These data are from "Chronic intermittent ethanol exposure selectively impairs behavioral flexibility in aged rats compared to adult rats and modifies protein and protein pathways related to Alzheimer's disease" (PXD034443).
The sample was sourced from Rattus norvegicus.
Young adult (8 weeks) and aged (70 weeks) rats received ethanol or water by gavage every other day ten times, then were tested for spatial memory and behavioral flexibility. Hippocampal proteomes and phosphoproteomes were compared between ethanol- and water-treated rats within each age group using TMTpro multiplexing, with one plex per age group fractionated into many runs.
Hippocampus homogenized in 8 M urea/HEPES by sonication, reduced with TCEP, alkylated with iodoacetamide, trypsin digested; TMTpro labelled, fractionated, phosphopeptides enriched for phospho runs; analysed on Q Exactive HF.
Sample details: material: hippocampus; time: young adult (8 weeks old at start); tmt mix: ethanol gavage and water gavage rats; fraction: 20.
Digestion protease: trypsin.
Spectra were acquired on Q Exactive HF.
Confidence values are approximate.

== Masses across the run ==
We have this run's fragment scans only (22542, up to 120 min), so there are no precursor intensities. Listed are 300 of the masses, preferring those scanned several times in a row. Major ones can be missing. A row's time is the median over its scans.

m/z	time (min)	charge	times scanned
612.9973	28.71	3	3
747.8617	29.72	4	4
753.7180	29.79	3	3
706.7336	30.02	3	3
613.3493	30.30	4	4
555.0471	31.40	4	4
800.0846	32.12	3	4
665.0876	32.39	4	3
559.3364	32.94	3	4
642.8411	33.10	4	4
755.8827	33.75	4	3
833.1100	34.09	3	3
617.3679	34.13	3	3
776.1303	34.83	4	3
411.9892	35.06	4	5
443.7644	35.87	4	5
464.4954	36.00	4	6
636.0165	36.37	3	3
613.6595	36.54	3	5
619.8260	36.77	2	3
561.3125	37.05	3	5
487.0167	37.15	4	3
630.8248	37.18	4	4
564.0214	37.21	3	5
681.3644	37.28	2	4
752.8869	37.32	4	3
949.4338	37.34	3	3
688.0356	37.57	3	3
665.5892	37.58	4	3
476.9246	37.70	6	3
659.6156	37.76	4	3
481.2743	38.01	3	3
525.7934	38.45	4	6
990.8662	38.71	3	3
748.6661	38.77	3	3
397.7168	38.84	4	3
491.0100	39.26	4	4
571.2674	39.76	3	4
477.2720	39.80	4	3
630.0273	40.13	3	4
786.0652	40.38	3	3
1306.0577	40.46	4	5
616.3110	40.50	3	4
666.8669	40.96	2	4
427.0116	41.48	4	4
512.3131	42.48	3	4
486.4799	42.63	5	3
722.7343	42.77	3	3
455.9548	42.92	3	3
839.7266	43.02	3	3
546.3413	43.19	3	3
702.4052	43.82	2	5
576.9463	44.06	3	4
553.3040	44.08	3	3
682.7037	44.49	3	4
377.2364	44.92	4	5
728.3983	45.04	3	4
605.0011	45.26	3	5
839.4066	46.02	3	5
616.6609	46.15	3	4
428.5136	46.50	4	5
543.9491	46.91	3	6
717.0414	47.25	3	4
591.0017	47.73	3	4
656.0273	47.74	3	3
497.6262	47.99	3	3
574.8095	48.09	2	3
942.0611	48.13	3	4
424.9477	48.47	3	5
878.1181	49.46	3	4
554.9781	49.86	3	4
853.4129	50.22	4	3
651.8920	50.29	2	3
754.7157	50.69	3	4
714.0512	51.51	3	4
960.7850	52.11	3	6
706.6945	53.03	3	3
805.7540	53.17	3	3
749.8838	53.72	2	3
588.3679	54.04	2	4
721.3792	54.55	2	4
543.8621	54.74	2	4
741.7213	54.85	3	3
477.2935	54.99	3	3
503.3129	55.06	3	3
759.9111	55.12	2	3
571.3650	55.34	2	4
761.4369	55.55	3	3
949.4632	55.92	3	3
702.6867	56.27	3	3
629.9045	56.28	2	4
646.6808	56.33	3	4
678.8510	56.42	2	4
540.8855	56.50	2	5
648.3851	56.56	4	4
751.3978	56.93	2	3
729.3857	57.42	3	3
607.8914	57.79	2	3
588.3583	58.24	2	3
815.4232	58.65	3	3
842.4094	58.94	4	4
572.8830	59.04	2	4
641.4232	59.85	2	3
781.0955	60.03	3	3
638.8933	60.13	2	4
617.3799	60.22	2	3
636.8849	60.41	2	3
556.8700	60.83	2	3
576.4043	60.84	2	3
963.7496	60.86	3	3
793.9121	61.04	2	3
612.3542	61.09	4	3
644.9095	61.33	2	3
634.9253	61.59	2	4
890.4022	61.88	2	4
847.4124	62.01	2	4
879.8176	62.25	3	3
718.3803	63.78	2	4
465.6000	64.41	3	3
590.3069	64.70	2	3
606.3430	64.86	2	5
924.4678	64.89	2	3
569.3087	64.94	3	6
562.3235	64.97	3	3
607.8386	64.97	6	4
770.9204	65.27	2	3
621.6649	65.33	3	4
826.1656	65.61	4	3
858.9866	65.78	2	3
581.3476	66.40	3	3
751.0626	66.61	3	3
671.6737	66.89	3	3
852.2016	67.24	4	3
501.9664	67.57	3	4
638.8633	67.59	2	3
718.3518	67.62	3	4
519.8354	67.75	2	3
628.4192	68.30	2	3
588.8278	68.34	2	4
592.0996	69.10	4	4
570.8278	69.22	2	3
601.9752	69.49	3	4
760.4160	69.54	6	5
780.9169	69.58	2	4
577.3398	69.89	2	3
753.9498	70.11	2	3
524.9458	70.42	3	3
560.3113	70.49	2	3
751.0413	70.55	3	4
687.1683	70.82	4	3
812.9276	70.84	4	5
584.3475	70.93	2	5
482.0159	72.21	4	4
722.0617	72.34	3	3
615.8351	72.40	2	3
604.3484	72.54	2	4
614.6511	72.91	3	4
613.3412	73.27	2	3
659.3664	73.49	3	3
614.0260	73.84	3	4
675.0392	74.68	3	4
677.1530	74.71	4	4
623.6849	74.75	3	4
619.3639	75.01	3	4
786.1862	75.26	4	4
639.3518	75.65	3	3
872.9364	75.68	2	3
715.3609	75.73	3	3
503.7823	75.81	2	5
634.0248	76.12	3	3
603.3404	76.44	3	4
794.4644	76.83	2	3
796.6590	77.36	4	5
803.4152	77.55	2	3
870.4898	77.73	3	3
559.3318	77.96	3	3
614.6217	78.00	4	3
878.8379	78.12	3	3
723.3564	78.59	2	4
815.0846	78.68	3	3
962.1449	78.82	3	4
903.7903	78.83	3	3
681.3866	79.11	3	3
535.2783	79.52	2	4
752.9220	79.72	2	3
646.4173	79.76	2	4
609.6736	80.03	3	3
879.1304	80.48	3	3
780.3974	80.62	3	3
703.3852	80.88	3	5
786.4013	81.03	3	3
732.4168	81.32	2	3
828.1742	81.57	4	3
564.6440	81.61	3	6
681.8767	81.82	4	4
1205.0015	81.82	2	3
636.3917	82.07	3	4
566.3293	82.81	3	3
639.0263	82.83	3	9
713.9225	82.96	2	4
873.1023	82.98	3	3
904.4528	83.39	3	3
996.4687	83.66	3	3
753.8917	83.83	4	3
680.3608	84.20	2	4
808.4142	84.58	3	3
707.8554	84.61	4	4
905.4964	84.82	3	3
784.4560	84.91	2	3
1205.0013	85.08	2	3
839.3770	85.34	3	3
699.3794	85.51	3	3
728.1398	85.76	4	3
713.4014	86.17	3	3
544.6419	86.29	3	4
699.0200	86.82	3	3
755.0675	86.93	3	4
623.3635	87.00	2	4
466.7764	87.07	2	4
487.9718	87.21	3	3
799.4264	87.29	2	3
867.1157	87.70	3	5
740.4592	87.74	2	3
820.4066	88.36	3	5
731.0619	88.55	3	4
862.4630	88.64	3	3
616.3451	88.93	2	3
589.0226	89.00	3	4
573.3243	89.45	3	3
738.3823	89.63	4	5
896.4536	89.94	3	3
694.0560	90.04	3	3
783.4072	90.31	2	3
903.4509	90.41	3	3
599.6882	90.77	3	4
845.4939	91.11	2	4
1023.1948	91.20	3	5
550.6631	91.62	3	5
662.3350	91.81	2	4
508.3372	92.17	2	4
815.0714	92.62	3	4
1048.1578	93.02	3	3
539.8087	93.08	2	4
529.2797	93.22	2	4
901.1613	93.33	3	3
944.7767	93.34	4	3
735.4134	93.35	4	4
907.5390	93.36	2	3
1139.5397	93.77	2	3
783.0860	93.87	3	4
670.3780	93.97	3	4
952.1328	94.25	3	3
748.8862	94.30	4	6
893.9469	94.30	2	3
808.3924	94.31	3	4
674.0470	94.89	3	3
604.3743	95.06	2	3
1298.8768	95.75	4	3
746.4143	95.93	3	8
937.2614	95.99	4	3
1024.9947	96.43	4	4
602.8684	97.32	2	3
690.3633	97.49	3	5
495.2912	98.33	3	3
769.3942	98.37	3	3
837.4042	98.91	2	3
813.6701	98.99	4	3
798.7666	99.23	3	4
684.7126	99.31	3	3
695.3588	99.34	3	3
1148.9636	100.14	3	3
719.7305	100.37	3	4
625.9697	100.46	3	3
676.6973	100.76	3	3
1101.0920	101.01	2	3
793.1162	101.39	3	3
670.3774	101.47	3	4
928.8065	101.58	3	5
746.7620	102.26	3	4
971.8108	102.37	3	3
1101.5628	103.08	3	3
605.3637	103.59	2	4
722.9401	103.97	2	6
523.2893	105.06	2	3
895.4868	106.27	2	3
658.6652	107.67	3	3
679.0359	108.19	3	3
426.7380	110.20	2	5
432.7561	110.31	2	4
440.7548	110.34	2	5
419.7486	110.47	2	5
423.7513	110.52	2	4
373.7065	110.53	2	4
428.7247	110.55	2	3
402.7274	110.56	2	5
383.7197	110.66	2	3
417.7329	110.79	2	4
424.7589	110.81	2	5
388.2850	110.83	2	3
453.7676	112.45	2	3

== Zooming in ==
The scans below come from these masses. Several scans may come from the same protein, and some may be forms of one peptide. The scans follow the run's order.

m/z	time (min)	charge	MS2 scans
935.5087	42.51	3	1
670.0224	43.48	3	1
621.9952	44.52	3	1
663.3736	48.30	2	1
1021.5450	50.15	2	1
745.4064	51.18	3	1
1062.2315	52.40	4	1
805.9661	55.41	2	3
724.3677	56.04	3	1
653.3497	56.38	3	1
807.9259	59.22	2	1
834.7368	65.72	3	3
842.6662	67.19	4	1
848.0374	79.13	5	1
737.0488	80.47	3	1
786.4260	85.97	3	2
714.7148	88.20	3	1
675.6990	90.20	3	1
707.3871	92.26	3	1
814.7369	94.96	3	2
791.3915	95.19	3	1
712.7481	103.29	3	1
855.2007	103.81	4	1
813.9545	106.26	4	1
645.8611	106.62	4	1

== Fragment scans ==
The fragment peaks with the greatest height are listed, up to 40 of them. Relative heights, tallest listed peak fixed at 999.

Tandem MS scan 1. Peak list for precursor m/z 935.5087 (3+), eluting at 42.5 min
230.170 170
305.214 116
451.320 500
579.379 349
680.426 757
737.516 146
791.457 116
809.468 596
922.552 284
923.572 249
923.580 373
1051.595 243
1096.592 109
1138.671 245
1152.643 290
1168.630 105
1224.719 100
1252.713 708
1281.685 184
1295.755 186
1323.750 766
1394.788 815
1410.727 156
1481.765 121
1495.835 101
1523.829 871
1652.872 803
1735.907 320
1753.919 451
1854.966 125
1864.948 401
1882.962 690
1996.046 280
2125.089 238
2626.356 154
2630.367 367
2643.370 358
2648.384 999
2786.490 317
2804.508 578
Fragment assignments: 305.214 [cleaved tag], 451.320 [y1], 579.379 [y2], 680.426 [y3], 737.516 [b1], 791.457 [y4-H2O], 809.468 [y4], 922.552 [y5], 923.580 [b3], 1051.595 [y6], 1138.671 [b5], 1152.643 [y7], 1224.719 [a6], 1252.713 [b6], 1281.685 [y8], 1295.755 [a7], 1323.750 [b7], 1394.788 [b8], 1410.727 [y9], 1481.765 [y10], 1495.835 [a9], 1523.829 [b9], 1652.872 [b10], 1735.907 [b11-H2O], 1753.919 [b11], 1854.966 [a12], 1864.948 [b12-H2O], 1882.962 [b12], 1996.046 [b13], 2125.089 [b14], 2804.508 [precursor]
Rank 1: [TMTpro]-K[TMTpro]ADSQNAAEETELETQK[TMTpro]
P(correct): 99%
Not ruled out: none in contention
Protein: WD repeat-containing protein 44 (Wdr44, Q9R037)

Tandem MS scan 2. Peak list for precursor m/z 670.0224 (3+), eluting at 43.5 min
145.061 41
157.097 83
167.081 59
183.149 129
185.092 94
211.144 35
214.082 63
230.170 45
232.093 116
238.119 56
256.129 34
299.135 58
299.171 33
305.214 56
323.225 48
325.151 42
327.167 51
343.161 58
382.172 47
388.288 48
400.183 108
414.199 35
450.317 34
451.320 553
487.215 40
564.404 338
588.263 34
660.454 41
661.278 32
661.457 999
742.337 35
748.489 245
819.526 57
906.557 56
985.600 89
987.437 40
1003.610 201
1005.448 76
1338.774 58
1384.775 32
Fragment assignments: 145.061 [b2], 157.097 [int(SP-CO)], 167.081 [int(SP-H2O)], 183.149 [int(PL-CO)], 185.092 [int(SP)], 211.144 [int(PL)], 214.082 [b3-H2O], 232.093 [b3], 238.119 [int(PSA-H2O)], 256.129 [int(PSA)], 299.135 [int(PSN)], 305.214 [cleaved tag], 327.167 [b4-H2O], 343.161 [int(PSAS)], 400.183 [int(PSNT)], 414.199 [b5-H2O], 451.320 [y1], 564.404 [y2], 588.263 [b7-H2O], 661.457 [y3], 748.489 [y4], 819.526 [y5], 906.557 [y6], 985.600 [y7-H2O], 987.437 [b11-H2O], 1003.610 [y7], 1005.448 [b11], 1384.775 [y11-H2O]
Rank 1: SGSLSSSPSNTPSASPLK[TMTpro]
P(correct): 99%
Not ruled out: none in contention
Protein: Ankyrin-3 (Ank3, O70511)

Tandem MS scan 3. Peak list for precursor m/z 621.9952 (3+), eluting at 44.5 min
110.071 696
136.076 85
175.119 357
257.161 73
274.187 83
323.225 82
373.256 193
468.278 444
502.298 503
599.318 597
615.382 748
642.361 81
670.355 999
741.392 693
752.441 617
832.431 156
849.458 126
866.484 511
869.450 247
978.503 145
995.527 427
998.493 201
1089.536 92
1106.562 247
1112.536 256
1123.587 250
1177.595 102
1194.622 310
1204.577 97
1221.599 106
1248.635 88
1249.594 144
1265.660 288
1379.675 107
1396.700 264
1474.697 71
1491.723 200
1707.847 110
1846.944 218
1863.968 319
Fragment assignments: 110.071 [imm(H)], 136.076 [imm(Y)], 175.119 [y1], 257.161 [y2-NH3], 274.187 [y2], 373.256 [y3], 468.278 [b1], 502.298 [y4], 599.318 [b2], 615.382 [y5], 642.361 [a3], 670.355 [b3], 741.392 [b4], 752.441 [y6], 849.458 [y7-NH3], 866.484 [y7], 869.450 [b5], 978.503 [y8-NH3], 995.527 [y8], 998.493 [b6], 1106.562 [y9-NH3], 1112.536 [b7], 1123.587 [y9], 1177.595 [y10-NH3], 1194.622 [y10], 1221.599 [a8], 1248.635 [y11-NH3], 1249.594 [b8], 1265.660 [y11], 1379.675 [y12-NH3], 1396.700 [y12], 1474.697 [b10-NH3], 1491.723 [b10], 1863.968 [precursor]
Rank 1: [TMTpro]-YMAAQENHLEVVR
P(correct): 99%
Not ruled out: none in contention
Protein: Ankyrin-3 (Ank3, O70511)

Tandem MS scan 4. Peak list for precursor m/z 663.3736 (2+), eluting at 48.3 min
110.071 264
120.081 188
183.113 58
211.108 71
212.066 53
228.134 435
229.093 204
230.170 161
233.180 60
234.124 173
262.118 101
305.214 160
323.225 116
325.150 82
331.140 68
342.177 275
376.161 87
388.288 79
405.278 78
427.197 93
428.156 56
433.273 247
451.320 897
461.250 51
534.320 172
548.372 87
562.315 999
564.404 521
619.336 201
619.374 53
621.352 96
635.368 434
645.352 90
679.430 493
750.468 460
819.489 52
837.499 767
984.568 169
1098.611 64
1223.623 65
Fragment assignments: 120.081 [imm(F)], 211.108 [b2-NH3], 228.134 [b2], 229.093 [int(NN)], 234.124 [int(NF-CO)], 262.118 [int(NF)], 305.214 [cleaved tag], 325.150 [b3-NH3], 342.177 [b3], 376.161 [int(NNF)], 451.320 [y1], 564.404 [y2], 679.430 [y3], 750.468 [y4], 819.489 [y5-H2O], 837.499 [y5], 984.568 [y6], 1098.611 [y7]
Rank 1: INNFSADIK[TMTpro]
P(correct): 99%
Not ruled out: none in contention
Protein: Plastin-3 (Pls3, Q63598)

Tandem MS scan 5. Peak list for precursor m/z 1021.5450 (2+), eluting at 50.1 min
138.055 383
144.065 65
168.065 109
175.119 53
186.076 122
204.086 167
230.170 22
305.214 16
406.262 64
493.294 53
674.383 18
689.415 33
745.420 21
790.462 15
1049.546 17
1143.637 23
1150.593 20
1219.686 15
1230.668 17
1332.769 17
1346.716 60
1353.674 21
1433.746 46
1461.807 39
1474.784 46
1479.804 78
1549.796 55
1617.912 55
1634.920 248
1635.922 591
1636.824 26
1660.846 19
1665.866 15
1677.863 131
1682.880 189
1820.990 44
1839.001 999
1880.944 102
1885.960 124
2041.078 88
Fragment assignments: 138.055 [HexNAc fragment oxonium], 144.065 [HexNAc fragment oxonium], 168.065 [HexNAc-2H2O oxonium], 175.119 [y1], 186.076 [HexNAc-H2O oxonium], 204.086 [HexNAc oxonium], 305.214 [cleaved tag], 406.262 [b1], 493.294 [b2], 674.383 [y6], 689.415 [b4], 745.420 [y7], 790.462 [b5], 1143.637 [y11], 1219.686 [b10], 1230.668 [y12], 1332.769 [b11], 1461.807 [b12], 1635.922 [Y0], 1839.001 [Y1]
Rank 1: [TMTpro]-TSPVTTAGSLLER plus O-linked sugar of composition HexNAc2 (+406.159 Da), site not determined
P(correct): 90%
Not ruled out: none in contention
Protein: a variant or close relative of Ankyrin-3 (Ank3, O70511)

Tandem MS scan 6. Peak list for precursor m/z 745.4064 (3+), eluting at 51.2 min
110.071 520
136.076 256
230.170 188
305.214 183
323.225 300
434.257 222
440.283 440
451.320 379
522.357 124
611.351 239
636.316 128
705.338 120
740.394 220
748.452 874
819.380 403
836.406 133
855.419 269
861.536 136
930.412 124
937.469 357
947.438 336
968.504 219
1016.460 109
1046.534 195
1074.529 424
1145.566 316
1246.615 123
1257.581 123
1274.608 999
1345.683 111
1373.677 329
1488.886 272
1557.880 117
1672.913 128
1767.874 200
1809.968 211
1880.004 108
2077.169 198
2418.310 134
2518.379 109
Fragment assignments: 110.071 [imm(H)], 305.214 [cleaved tag], 451.320 [y1], 522.357 [y2], 748.452 [y4], 861.536 [y5], 937.469 [b6], 1046.534 [a7], 1074.529 [b7], 1145.566 [b8], 1246.615 [a9], 1257.581 [b9-NH3], 1274.608 [b9], 1345.683 [a10], 1373.677 [b10]
Rank 1: [TMTpro]-FEANGNHAEVIPEAK[TMTpro]
P(correct): 98%
Not ruled out: none in contention
Protein: Ankyrin-3 (Ank3, O70511)

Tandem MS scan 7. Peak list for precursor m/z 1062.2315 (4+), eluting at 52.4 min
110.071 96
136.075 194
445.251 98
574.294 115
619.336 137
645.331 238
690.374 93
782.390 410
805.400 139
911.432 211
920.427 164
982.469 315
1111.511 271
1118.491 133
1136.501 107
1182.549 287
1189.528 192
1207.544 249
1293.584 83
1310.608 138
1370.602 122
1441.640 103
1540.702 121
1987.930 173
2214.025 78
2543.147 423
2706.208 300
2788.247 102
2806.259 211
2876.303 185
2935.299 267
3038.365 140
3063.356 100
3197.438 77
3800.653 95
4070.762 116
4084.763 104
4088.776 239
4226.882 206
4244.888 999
Fragment assignments: 110.071 [imm(H)], 136.075 [imm(Y)], 445.251 [y4], 574.294 [y5], 619.336 [b3], 645.331 [y6], 690.374 [b4], 782.390 [y7], 805.400 [b5], 911.432 [y8], 920.427 [b6], 982.469 [y9], 1111.511 [y10], 1118.491 [b8-H2O], 1136.501 [b8], 1182.549 [y11], 1189.528 [b9-H2O], 1207.544 [b9], 1293.584 [y12-NH3], 1310.608 [y12], 1370.602 [b10], 1441.640 [b11], 1540.702 [b12], 1987.930 [b15], 2214.025 [b17], 2543.147 [b20], 2706.208 [b21], 2788.247 [y24-NH3], 2876.303 [y25], 3197.438 [y28]
Rank 1: [TMTpro]-AQDADDESAYAVQYRPEAEEYTEQAEAEHAEAAQR
P(correct): 99%
Not ruled out: none in contention
Protein: Amyloid-beta A4 precursor protein-binding family A member 1 (Apba1, O35430)

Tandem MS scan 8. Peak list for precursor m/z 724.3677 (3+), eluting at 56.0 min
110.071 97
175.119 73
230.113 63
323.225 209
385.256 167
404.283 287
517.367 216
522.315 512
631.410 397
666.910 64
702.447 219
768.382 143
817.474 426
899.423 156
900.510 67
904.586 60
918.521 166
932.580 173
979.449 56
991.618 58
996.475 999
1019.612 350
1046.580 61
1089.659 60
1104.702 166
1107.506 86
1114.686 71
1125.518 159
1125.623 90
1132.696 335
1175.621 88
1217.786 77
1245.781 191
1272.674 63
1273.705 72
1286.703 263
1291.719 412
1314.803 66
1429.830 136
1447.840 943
Fragment assignments: 110.071 [imm(H)], 175.119 [y1], 230.113 [int(TQ)], 385.256 [y3], 404.283 [b1], 517.367 [b2], 522.315 [y4], 631.410 [b3], 702.447 [b4], 768.382 [y6], 817.474 [b5], 899.423 [y7], 900.510 [b6-H2O], 918.521 [b6], 979.449 [y8-NH3], 996.475 [y8], 1046.580 [b7], 1107.506 [y9-H2O], 1125.518 [y9], 1175.621 [b8], 1272.674 [b9]
Rank 1: [TMTpro]-VLNADTQEPMMDHPLR
P(correct): 99%
Not ruled out: none in contention
Protein: Amyloid-beta A4 precursor protein-binding family A member 1 (Apba1, O35430)

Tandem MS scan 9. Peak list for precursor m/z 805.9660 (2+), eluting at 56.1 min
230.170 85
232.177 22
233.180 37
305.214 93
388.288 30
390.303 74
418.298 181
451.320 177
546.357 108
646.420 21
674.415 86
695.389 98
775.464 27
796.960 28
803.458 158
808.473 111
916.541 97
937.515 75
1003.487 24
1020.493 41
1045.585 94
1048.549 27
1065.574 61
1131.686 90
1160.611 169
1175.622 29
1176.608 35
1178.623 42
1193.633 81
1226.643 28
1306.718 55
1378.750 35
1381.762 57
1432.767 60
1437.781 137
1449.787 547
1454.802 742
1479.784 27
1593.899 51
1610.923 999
Fragment assignments: 305.214 [cleaved tag], 390.303 [a1], 418.298 [b1], 451.320 [y1], 546.357 [b2], 646.420 [a3], 674.415 [b3], 695.389 [y3], 775.464 [a4], 796.960 [precursor-H2O 2+], 803.458 [b4], 808.473 [y4], 916.541 [b5], 937.515 [y5], 1045.585 [b6], 1048.549 [y6-NH3], 1065.574 [y6], 1160.611 [b7], 1175.622 [y7-H2O], 1176.608 [y7-NH3], 1193.633 [y7], 1610.923 [precursor]
Rank 1: [TMTpro]-LQQELEDK[TMTpro]
P(correct): 99%
Not ruled out: none in contention
Protein: Unconventional myosin-XVIIIa (Myo18a, D3ZFD0)

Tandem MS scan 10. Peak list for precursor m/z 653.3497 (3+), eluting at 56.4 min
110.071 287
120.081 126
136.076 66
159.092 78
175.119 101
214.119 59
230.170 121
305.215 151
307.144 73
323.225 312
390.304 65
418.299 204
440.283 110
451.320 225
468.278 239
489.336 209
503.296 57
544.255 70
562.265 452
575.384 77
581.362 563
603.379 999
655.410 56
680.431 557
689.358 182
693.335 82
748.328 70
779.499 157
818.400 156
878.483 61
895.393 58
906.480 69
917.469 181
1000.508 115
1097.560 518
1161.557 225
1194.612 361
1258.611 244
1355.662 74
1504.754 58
Fragment assignments: 175.119 [y1], 305.215 [cleaved tag], 390.304 [a1], 418.299 [b1], 489.336 [b2], 503.296 [y5], 575.384 [a3], 603.379 [b3], 689.358 [y7], 818.400 [y8], 917.469 [y9], 1000.508 [y10-CH4SO], 1097.560 [y11-CH4SO], 1161.557 [y11], 1194.612 [y12-CH4SO], 1258.611 [y12], 1355.662 [y13]
Rank 1: [TMTpro]-LANPPPM[Oxidation]VEGEGLASR
P(correct): 99%
Not ruled out: none in contention
Protein: Ankyrin-3 (Ank3, O70511)

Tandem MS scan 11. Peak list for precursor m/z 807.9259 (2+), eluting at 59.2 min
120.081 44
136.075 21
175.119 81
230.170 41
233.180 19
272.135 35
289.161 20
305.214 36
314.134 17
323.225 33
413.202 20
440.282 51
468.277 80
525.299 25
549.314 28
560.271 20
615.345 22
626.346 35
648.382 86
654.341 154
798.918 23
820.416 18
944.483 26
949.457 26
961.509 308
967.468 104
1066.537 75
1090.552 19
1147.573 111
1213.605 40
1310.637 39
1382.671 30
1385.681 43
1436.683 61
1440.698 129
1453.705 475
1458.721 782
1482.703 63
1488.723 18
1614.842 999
Fragment assignments: 120.081 [imm(F)], 136.075 [imm(Y)], 175.119 [y1], 272.135 [y2-NH3], 289.161 [y2], 305.214 [cleaved tag], 314.134 [int(EPS)], 413.202 [int(PSEV)], 440.282 [a1], 468.277 [b1], 525.299 [b2], 549.314 [y4], 560.271 [int(PSEVF)], 626.346 [a3], 648.382 [y5], 654.341 [b3], 798.918 [precursor-H2O 2+], 820.416 [b5-H2O], 944.483 [y8-NH3], 949.457 [b6-H2O], 961.509 [y8], 967.468 [b6], 1066.537 [b7], 1090.552 [y9], 1147.573 [y10], 1213.605 [b8], 1614.842 [precursor]
Rank 1: [TMTpro]-YGEPSEVFINR
P(correct): 99%
Not ruled out: none in contention
Protein: Paraspeckle component 1 (Pspc1, Q4KLH4)

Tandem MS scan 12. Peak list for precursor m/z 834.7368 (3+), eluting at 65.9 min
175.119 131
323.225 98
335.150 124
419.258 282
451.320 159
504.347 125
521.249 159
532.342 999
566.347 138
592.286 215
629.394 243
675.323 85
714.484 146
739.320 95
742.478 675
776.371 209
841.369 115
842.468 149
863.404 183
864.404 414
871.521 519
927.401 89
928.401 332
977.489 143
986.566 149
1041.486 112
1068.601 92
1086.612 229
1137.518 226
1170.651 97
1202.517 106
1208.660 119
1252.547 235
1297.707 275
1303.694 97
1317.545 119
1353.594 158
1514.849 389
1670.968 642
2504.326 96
Fragment assignments: 175.119 [y1], 335.150 [y2], 419.258 [b1], 504.347 [a2], 521.249 [y4], 532.342 [b2], 592.286 [y5], 629.394 [b3], 675.323 [y6-CH4SO], 714.484 [a4], 739.320 [y6], 742.478 [b4], 776.371 [y7-CH4SO], 863.404 [y8-CH4SO], 871.521 [b5], 927.401 [y8], 928.401 [y16-H2O 2+], 1068.601 [b7-H2O], 1086.612 [b7]
Rank 1: [TMTpro]-NLPIENTTDC[Carbamidomethyl]LSTM[Oxidation]ASVC[Carbamidomethyl]R
P(correct): 99%
Not ruled out: none in contention
Protein: Similar to 0910001A06Rik protein (Predicted), isoform CRA_b (Cyrib, A6HRP7)

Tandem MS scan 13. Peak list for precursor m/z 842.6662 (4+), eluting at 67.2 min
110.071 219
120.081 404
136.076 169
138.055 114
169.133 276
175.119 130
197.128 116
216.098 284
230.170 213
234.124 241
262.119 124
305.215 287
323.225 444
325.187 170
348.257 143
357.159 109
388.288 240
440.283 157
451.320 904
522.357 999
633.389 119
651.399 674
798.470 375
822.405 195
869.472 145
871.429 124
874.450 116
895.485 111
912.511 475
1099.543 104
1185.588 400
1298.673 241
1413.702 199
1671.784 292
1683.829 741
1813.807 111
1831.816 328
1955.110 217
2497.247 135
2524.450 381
Fragment assignments: 120.081 [imm(F)], 136.076 [imm(Y)], 169.133 [int(PV-CO)], 197.128 [int(PV)], 234.124 [int(NF-CO)], 262.119 [int(NF)], 305.215 [cleaved tag], 325.187 [int(PVQ)], 357.159 [int(C[Carbamidomethyl]PV)], 451.320 [y1], 522.357 [y2], 633.389 [y3-H2O], 651.399 [y3], 798.470 [y4], 869.472 [b5], 895.485 [y5-NH3], 912.511 [y5], 1185.588 [b8], 1298.673 [b9], 1413.702 [b10], 1671.784 [b12], 1813.807 [b13-H2O], 1831.816 [b13]
Rank 1: [TMTpro]-TNVSYC[Carbamidomethyl]GVLDEEC[Carbamidomethyl]PVQGSGVNFEAK[TMTpro]
P(correct): 90%
Not ruled out: none in contention
Protein: Voltage-dependent L-type calcium channel subunit beta-3 (Cacnb3, P54287)

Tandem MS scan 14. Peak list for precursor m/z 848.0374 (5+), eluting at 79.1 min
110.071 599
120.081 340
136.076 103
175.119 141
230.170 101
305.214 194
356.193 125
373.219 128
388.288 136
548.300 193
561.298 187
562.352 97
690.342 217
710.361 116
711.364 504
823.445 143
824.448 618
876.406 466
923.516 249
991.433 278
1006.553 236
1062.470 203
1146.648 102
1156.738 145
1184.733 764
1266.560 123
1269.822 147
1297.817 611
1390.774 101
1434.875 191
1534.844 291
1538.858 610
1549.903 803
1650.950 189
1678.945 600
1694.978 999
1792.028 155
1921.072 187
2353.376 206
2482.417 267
Fragment assignments: 110.071 [imm(H)], 120.081 [imm(F)], 175.119 [y1], 305.214 [cleaved tag], 356.193 [y3-NH3], 373.219 [y3], 561.298 [y5], 562.352 [int(EK[TMTpro])], 690.342 [y6], 876.406 [y8], 991.433 [y9], 1062.470 [y10], 1156.738 [a8], 1184.733 [b8], 1266.560 [y12], 1269.822 [a9], 1297.817 [b9], 1434.875 [b10], 1549.903 [b11], 1650.950 [a12], 1678.945 [b12], 1792.028 [b13], 1921.072 [b14], 2353.376 [b15], 2482.417 [b16]
Rank 1: [TMTpro]-LLRPSLAELHDELEK[TMTpro]EPFEDGFAN[Deamidated]GEESTPTR
P(correct): 99%
Not ruled out: none in contention
Protein: Solute carrier family 12 member 2 (Slc12a2, E9PTX9)

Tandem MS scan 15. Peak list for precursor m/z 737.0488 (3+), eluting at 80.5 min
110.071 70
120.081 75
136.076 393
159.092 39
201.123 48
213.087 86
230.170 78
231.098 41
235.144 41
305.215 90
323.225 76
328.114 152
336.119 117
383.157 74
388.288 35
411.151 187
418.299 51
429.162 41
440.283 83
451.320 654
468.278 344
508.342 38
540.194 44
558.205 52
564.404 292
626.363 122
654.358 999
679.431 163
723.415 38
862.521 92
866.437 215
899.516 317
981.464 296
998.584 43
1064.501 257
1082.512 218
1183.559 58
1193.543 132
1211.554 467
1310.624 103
Fragment assignments: 136.076 [imm(Y)], 159.092 [imm(W)], 213.087 [int(PD)], 231.098 [int(TE)], 305.215 [cleaved tag], 328.114 [int(PDD)], 336.119 [int(YGD)], 429.162 [int(PDDT)], 440.283 [a1], 451.320 [y1], 468.278 [b1], 558.205 [int(PDDTE)], 564.404 [y2], 626.363 [a2], 654.358 [b2], 679.431 [y3], 723.415 [a3], 866.437 [b4], 899.516 [y5], 981.464 [b5], 998.584 [y6], 1064.501 [b6-H2O], 1082.512 [b6], 1183.559 [a7], 1193.543 [b7-H2O], 1211.554 [b7], 1310.624 [b8]
Rank 1: [TMTpro]-YWPDDTEVYGDIK[TMTpro]
P(correct): 99%
Not ruled out: none in contention
Protein: protein-tyrosine-phosphatase (Ptprt, A0ABK0M3K7)

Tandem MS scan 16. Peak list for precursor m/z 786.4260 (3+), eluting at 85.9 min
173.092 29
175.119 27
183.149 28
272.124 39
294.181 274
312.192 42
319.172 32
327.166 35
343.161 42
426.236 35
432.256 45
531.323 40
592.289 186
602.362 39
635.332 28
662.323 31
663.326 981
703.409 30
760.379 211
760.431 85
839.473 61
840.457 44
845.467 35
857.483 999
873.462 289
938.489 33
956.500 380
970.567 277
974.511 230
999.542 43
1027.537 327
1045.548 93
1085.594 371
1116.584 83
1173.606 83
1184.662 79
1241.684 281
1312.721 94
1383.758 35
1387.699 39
Fragment assignments: 173.092 [int(TA)], 175.119 [y1], 272.124 [int(GVD)], 294.181 [int(PLT-H2O)], 312.192 [int(PLT)], 319.172 [y3], 327.166 [int(PGTA)], 343.161 [int(AGVD)], 426.236 [int(PGTAV)], 432.256 [y4], 531.323 [y5], 592.289 [b3], 602.362 [y6], 635.332 [a4], 663.326 [b4], 703.409 [y7], 760.379 [b5], 760.431 [y8], 839.473 [y9-H2O], 840.457 [y9-NH3], 845.467 [a6], 857.483 [y9], 873.462 [b6], 956.500 [b7-H2O], 970.567 [y10], 974.511 [b7], 1027.537 [b8-H2O], 1045.548 [b8], 1085.594 [y11], 1116.584 [b9], 1173.606 [b10], 1184.662 [y12], 1241.684 [y13], 1312.721 [y14], 1383.758 [y15], 1387.699 [b12]
Rank 1: [TMTpro]-DGDAPLTAAGVDLPGTAVLSGR
P(correct): 99%
Not ruled out: none in contention
Protein: Solute carrier family 12 member 2 (Slc12a2, E9PTX9)

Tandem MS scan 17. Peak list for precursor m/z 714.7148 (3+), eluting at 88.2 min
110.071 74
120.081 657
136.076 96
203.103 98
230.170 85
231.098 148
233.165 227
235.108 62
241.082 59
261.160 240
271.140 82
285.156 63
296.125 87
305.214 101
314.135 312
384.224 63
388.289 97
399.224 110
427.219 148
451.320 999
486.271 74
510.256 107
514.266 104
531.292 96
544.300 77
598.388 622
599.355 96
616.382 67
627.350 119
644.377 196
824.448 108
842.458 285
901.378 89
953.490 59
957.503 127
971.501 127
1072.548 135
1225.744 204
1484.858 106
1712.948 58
Fragment assignments: 120.081 [imm(F)], 203.103 [int(TE-CO)], 231.098 [int(TE)], 233.165 [a2], 261.160 [b2], 271.140 [int(VGN)], 285.156 [int(GNL)], 296.125 [int(PTD-H2O)], 305.214 [cleaved tag], 314.135 [int(PTD)], 384.224 [int(VGNL)], 427.219 [int(LPTD)], 451.320 [y1], 514.266 [b5-NH3], 531.292 [b5], 598.388 [y2], 616.382 [a6], 627.350 [b6-NH3], 644.377 [b6], 824.448 [y4-H2O], 842.458 [y4], 953.490 [y5-H2O], 957.503 [b9], 971.501 [y5], 1072.548 [y6]
Rank 1: LFVGNLPTDITEEDFK[TMTpro]
P(correct): 99%
Not ruled out: none in contention
Protein: Paraspeckle component 1 (Pspc1, Q4KLH4)

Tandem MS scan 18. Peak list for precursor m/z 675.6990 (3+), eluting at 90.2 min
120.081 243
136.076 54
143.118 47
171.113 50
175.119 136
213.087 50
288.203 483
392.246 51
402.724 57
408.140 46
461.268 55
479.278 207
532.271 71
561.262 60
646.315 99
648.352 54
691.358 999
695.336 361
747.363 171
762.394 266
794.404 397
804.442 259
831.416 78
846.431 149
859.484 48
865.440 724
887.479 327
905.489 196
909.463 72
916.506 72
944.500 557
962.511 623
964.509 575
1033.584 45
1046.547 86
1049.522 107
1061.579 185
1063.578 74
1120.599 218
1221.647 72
Fragment assignments: 136.076 [imm(Y)], 143.118 [int(VA-CO)], 171.113 [int(VA)], 175.119 [y1], 213.087 [int(PD)], 288.203 [y2], 392.246 [b1], 408.140 [int(YED)], 461.268 [b2-H2O], 479.278 [b2], 532.271 [y4], 691.358 [b4], 695.336 [y5], 794.404 [y6], 804.442 [b5], 865.440 [y7], 887.479 [b6-H2O], 905.489 [b6], 944.500 [b7-H2O], 962.511 [b7], 964.509 [y8], 1033.584 [a8], 1046.547 [y9-NH3], 1061.579 [b8], 1063.578 [y9], 1120.599 [y10], 1221.647 [y11]
Rank 1: [TMTpro]-SSPDLTGVVAVYEDLR
P(correct): 99%
Not ruled out: none in contention
Protein: Target of myb1 homolog (Chicken) (Tom1, Q5XI21)

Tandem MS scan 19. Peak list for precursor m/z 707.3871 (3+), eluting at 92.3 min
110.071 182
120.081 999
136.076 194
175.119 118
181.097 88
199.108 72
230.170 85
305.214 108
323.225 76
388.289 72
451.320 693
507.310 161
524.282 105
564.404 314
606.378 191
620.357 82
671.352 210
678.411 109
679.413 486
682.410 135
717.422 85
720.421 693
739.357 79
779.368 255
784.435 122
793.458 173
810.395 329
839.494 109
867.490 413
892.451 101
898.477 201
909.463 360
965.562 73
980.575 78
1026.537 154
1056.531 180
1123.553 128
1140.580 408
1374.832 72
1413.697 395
Fragment assignments: 120.081 [imm(F)], 136.076 [imm(Y)], 175.119 [y1], 305.214 [cleaved tag], 507.310 [b2], 524.282 [y4], 606.378 [b3], 671.352 [y5], 720.421 [b4], 784.435 [y6], 839.494 [a5], 867.490 [b5], 898.477 [y7], 980.575 [b6], 1026.537 [y8], 1123.553 [y9-NH3], 1140.580 [y9]
Rank 1: [TMTpro]-TTVNFINQNLFSYVR
P(correct): 99%
Not ruled out: none in contention
Protein: BH3-interacting domain death agonist (Bid, Q9JLT6)

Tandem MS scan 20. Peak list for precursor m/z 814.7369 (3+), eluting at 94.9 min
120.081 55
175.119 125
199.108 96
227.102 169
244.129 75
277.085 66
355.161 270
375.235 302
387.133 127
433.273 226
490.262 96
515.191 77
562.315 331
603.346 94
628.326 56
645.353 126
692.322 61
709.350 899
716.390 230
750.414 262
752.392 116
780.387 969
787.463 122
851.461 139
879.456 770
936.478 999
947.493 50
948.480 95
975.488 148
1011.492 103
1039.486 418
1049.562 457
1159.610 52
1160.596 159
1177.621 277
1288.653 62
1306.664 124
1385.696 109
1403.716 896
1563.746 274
Fragment assignments: 120.081 [imm(F)], 175.119 [y1], 199.108 [int(PE-CO)], 227.102 [int(PE)], 277.085 [int(EM[Oxidation])], 355.161 [int(PEQ)], 375.235 [y3], 387.133 [int(C[Carbamidomethyl]PE)], 433.273 [b1], 490.262 [y4], 515.191 [int(C[Carbamidomethyl]PEQ)], 562.315 [b2], 603.346 [y5], 645.353 [b3-CH4SO], 692.322 [b3-NH3], 709.350 [b3], 716.390 [b4-CH4SO], 750.414 [y6], 752.392 [a4], 780.387 [b4], 851.461 [a5], 879.456 [b5], 936.478 [y8], 975.488 [b6-CH4SO], 1011.492 [a6], 1039.486 [b6], 1049.562 [y9], 1159.610 [y10-H2O], 1160.596 [y10-NH3], 1177.621 [y10], 1288.653 [y11-H2O], 1306.664 [y11], 1385.696 [y12-H2O], 1403.716 [y12], 1563.746 [b11]
Rank 1: [TMTpro]-QEM[Oxidation]AVC[Carbamidomethyl]PEQLGEFLDSLR
P(correct): 99%
Not ruled out: none in contention
Protein: N-terminal EF-hand calcium-binding protein 2 (Necab2, F1LQY6)

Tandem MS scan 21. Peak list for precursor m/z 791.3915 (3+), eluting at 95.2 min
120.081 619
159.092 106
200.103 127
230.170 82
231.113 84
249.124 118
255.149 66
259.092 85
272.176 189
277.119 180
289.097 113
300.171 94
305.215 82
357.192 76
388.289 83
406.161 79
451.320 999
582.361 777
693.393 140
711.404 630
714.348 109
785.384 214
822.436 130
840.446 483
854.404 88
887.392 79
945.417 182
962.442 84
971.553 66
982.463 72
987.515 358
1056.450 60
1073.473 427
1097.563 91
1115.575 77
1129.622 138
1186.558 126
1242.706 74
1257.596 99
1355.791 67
Fragment assignments: 120.081 [imm(F)], 159.092 [imm(W)], 200.103 [int(AQ)], 249.124 [int(FE-CO)], 259.092 [int(EE)], 272.176 [a2], 277.119 [int(FE)], 289.097 [int(C[Carbamidomethyl]Q)], 300.171 [b2], 305.215 [cleaved tag], 357.192 [b3], 406.161 [int(FEE)], 451.320 [y1], 582.361 [y2], 693.393 [y3-H2O], 711.404 [y3], 714.348 [b6], 785.384 [b7], 822.436 [y4-H2O], 840.446 [y4], 945.417 [b8], 987.515 [y5], 1056.450 [b9-NH3], 1073.473 [b9], 1097.563 [y6-H2O], 1115.575 [y6], 1186.558 [b10], 1257.596 [b11]
Rank 1: WLGLDEAC[Carbamidomethyl]QLAQFEEMK[TMTpro]
P(correct): 99%
Not ruled out: none in contention
Protein: Bis(5'-nucleosyl)-tetraphosphatase [asymmetrical] (Nudt2, Q6PEC0)

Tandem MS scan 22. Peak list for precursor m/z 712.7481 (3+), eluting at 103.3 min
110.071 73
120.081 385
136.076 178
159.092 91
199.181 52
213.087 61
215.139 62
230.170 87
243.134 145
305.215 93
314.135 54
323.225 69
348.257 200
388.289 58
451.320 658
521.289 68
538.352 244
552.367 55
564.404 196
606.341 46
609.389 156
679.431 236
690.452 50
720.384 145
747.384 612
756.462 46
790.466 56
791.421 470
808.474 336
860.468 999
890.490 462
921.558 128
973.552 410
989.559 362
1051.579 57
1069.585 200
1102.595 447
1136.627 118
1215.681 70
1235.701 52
Fragment assignments: 215.139 [int(EL-CO)], 243.134 [int(EL)], 305.215 [cleaved tag], 314.135 [int(SPE)], 451.320 [y1], 521.289 [b2], 564.404 [y2], 679.431 [y3], 747.384 [b4], 790.466 [y4-H2O], 808.474 [y4], 860.468 [b5], 921.558 [y5], 973.552 [b6], 1102.595 [b7], 1215.681 [b8]
Rank 1: [TMTpro]-ESPELLELIEDLK[TMTpro]
P(correct): 99%
Not ruled out: none in contention
Protein: Something about silencing protein 10 (Utp3, Q6AXX4)

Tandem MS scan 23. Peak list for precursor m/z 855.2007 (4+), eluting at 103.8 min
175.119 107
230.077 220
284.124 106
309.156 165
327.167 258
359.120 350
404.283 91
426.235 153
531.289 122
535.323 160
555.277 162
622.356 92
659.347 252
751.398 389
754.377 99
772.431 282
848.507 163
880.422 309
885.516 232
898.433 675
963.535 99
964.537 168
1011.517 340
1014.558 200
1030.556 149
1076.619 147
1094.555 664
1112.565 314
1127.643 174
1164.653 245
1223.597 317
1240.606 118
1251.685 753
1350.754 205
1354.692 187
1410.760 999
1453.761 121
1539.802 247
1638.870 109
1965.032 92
Fragment assignments: 175.119 [y1], 284.124 [int(PAD)], 309.156 [int(PTQ-H2O)], 327.167 [int(PTQ)], 404.283 [b1], 426.235 [int(VPTQ)], 531.289 [y4], 535.323 [b2], 555.277 [int(PTQVE)], 622.356 [b3], 659.347 [y5], 751.398 [b4], 754.377 [y26 4+], 772.431 [y6], 880.422 [b5-H2O], 885.516 [y7], 898.433 [b5], 1011.517 [b6], 1014.558 [y8], 1094.555 [b7-H2O], 1112.565 [b7], 1127.643 [y9], 1223.597 [b8-H2O], 1251.685 [y22-H2O 2+], 1354.692 [b9], 1410.760 [y12], 1453.761 [b10], 1539.802 [y13], 1638.870 [y14], 1965.032 [y17]
Rank 1: [TMTpro]-VMSEM[Oxidation]LTELVPTQVEPADLELLQELNR
P(correct): 99%
Not ruled out: none in contention
Protein: Target of myb1 homolog (Chicken) (Tom1, Q5XI21)

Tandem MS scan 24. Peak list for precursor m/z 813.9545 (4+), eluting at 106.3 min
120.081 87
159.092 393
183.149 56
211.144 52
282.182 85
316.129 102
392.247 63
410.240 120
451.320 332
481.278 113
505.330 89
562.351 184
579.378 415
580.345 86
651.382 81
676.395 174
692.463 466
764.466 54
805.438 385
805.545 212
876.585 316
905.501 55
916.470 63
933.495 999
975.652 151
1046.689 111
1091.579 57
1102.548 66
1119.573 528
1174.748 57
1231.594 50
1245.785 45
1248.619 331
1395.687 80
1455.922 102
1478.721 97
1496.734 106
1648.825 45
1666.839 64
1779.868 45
Fragment assignments: 120.081 [imm(F)], 159.092 [imm(W)], 183.149 [int(PL-CO)], 211.144 [int(PL)], 282.182 [int(PLA)], 316.129 [int(WE)], 392.247 [b1], 410.240 [int(PLAQ)], 451.320 [y1], 481.278 [int(PLAQA)], 505.330 [b2], 562.351 [b3], 579.378 [y2], 580.345 [int(PLAQAV)], 676.395 [b4], 692.463 [y3], 805.438 [b5], 805.545 [y4], 876.585 [y5], 905.501 [a6], 916.470 [b6-NH3], 933.495 [b6], 975.652 [y6], 1046.689 [y7], 1091.579 [a7], 1102.548 [b7-NH3], 1119.573 [b7], 1174.748 [y8], 1231.594 [b8-NH3], 1245.785 [y9], 1248.619 [b8], 1395.687 [b9], 1455.922 [y11], 1478.721 [b10-H2O], 1496.734 [b10], 1648.825 [b12-H2O], 1666.839 [b12], 1779.868 [b13-H2O]
Rank 1: [TMTpro]-SLGNEQWEFTLGMPLAQAVAILQK[TMTpro]
P(correct): 99%
Not ruled out: none in contention
Protein: Phagosome assembly factor 1 (Phaf1, O08654)

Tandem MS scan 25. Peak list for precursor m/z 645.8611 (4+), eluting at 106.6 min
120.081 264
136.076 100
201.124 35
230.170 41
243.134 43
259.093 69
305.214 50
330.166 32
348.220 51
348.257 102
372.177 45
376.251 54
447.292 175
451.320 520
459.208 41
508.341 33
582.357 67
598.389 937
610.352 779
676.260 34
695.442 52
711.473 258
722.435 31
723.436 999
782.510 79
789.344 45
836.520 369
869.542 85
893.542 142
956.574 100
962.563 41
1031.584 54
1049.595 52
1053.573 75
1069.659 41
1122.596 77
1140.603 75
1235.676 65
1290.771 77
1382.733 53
Fragment assignments: 120.081 [imm(F)], 136.076 [imm(Y)], 201.124 [int(SL)], 243.134 [int(LE)], 259.093 [int(EE)], 305.214 [cleaved tag], 330.166 [int(SLE)], 348.257 [a1], 372.177 [int(LEE)], 376.251 [b1], 447.292 [b2], 451.320 [y1], 459.208 [int(SLEE)], 582.357 [a3], 598.389 [y2], 610.352 [b3], 695.442 [a4], 711.473 [y3], 723.436 [b4], 782.510 [y4], 836.520 [b5], 869.542 [y5], 893.542 [b6], 956.574 [y6], 1053.573 [b7], 1069.659 [y7], 1122.596 [b8-H2O], 1140.603 [b8], 1235.676 [b9-H2O], 1382.733 [b10]
Rank 1: [TMTpro]-AAYLLGC[Carbamidomethyl]SLEELSSAIFK[TMTpro]
P(correct): 99%
Not ruled out: none in contention
Protein: Unconventional myosin-XVIIIa (Myo18a, D3ZFD0)

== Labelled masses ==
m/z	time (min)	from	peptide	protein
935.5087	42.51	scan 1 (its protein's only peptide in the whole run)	[TMTpro]-K[TMTpro]ADSQNAAEETELETQK[TMTpro]	Wdr44 (rests on one peptide)
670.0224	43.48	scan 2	SGSLSSSPSNTPSASPLK[TMTpro]	Ank3
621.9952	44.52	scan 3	[TMTpro]-YMAAQENHLEVVR	Ank3
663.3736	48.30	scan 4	INNFSADIK[TMTpro]	Pls3
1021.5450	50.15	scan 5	[TMTpro]-TSPVTTAGSLLER + O-linked sugar of composition HexNAc2 (+406.159 Da) (site open)	a variant or close relative of Ank3
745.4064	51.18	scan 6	[TMTpro]-FEANGNHAEVIPEAK[TMTpro]	Ank3
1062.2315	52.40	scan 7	[TMTpro]-AQDADDESAYAVQYRPEAEEYTEQAEAEHAEAAQR	Apba1
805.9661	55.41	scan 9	[TMTpro]-LQQELEDK[TMTpro]	Myo18a
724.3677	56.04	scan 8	[TMTpro]-VLNADTQEPMMDHPLR	Apba1
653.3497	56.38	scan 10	[TMTpro]-LANPPPM[Oxidation]VEGEGLASR	Ank3
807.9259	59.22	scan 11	[TMTpro]-YGEPSEVFINR	Pspc1
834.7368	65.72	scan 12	[TMTpro]-NLPIENTTDC[Carbamidomethyl]LSTM[Oxidation]ASVC[Carbamidomethyl]R	Cyrib
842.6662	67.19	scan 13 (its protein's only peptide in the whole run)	[TMTpro]-TNVSYC[Carbamidomethyl]GVLDEEC[Carbamidomethyl]PVQGSGVNFEAK[TMTpro]	Cacnb3 (rests on one peptide)
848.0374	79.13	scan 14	[TMTpro]-LLRPSLAELHDELEK[TMTpro]EPFEDGFAN[Deamidated]GEESTPTR	Slc12a2
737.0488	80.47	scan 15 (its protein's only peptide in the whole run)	[TMTpro]-YWPDDTEVYGDIK[TMTpro]	Ptprt (rests on one peptide)
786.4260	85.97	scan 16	[TMTpro]-DGDAPLTAAGVDLPGTAVLSGR	Slc12a2
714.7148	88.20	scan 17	LFVGNLPTDITEEDFK[TMTpro]	Pspc1
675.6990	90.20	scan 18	[TMTpro]-SSPDLTGVVAVYEDLR	Tom1
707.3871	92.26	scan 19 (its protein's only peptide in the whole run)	[TMTpro]-TTVNFINQNLFSYVR	Bid (rests on one peptide)
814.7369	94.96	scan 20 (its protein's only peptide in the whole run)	[TMTpro]-QEM[Oxidation]AVC[Carbamidomethyl]PEQLGEFLDSLR	Necab2 (rests on one peptide)
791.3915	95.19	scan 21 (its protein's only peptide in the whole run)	WLGLDEAC[Carbamidomethyl]QLAQFEEMK[TMTpro]	Nudt2 (rests on one peptide)
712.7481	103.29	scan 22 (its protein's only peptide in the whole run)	[TMTpro]-ESPELLELIEDLK[TMTpro]	Utp3 (rests on one peptide)
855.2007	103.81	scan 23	[TMTpro]-VMSEM[Oxidation]LTELVPTQVEPADLELLQELNR	Tom1
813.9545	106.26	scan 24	[TMTpro]-SLGNEQWEFTLGMPLAQAVAILQK[TMTpro]	Phaf1
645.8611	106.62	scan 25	[TMTpro]-AAYLLGC[Carbamidomethyl]SLEELSSAIFK[TMTpro]	Myo18a

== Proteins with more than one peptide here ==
- Scans 2, 3, 5, 6 and 10: 5 peptides of Ankyrin-3 (Ank3, O70511) or of its close relatives.
- Scans 7 and 8: 2 peptides of Amyloid-beta A4 precursor protein-binding family A member 1 (Apba1, O35430). These scans cover residues 110-144 and 530-545 of its 839 residues.
- Scans 9 and 25: 2 peptides of Unconventional myosin-XVIIIa (Myo18a, D3ZFD0). These scans cover residues 698-715 and 1379-1386 of its 2044 residues.
- Scans 11 and 17: 2 peptides of Paraspeckle component 1 (Pspc1, Q4KLH4). These scans cover residues 83-98 and 104-114 of its 522 residues.
- Scans 14 and 16: 2 peptides of Solute carrier family 12 member 2 (Slc12a2, E9PTX9). These scans cover residues 18-39 and 229-260 of its 1203 residues.
- Scans 18 and 23: 2 peptides of Target of myb1 homolog (Chicken) (Tom1, Q5XI21). These scans cover residues 130-145 and 233-259 of its 492 residues.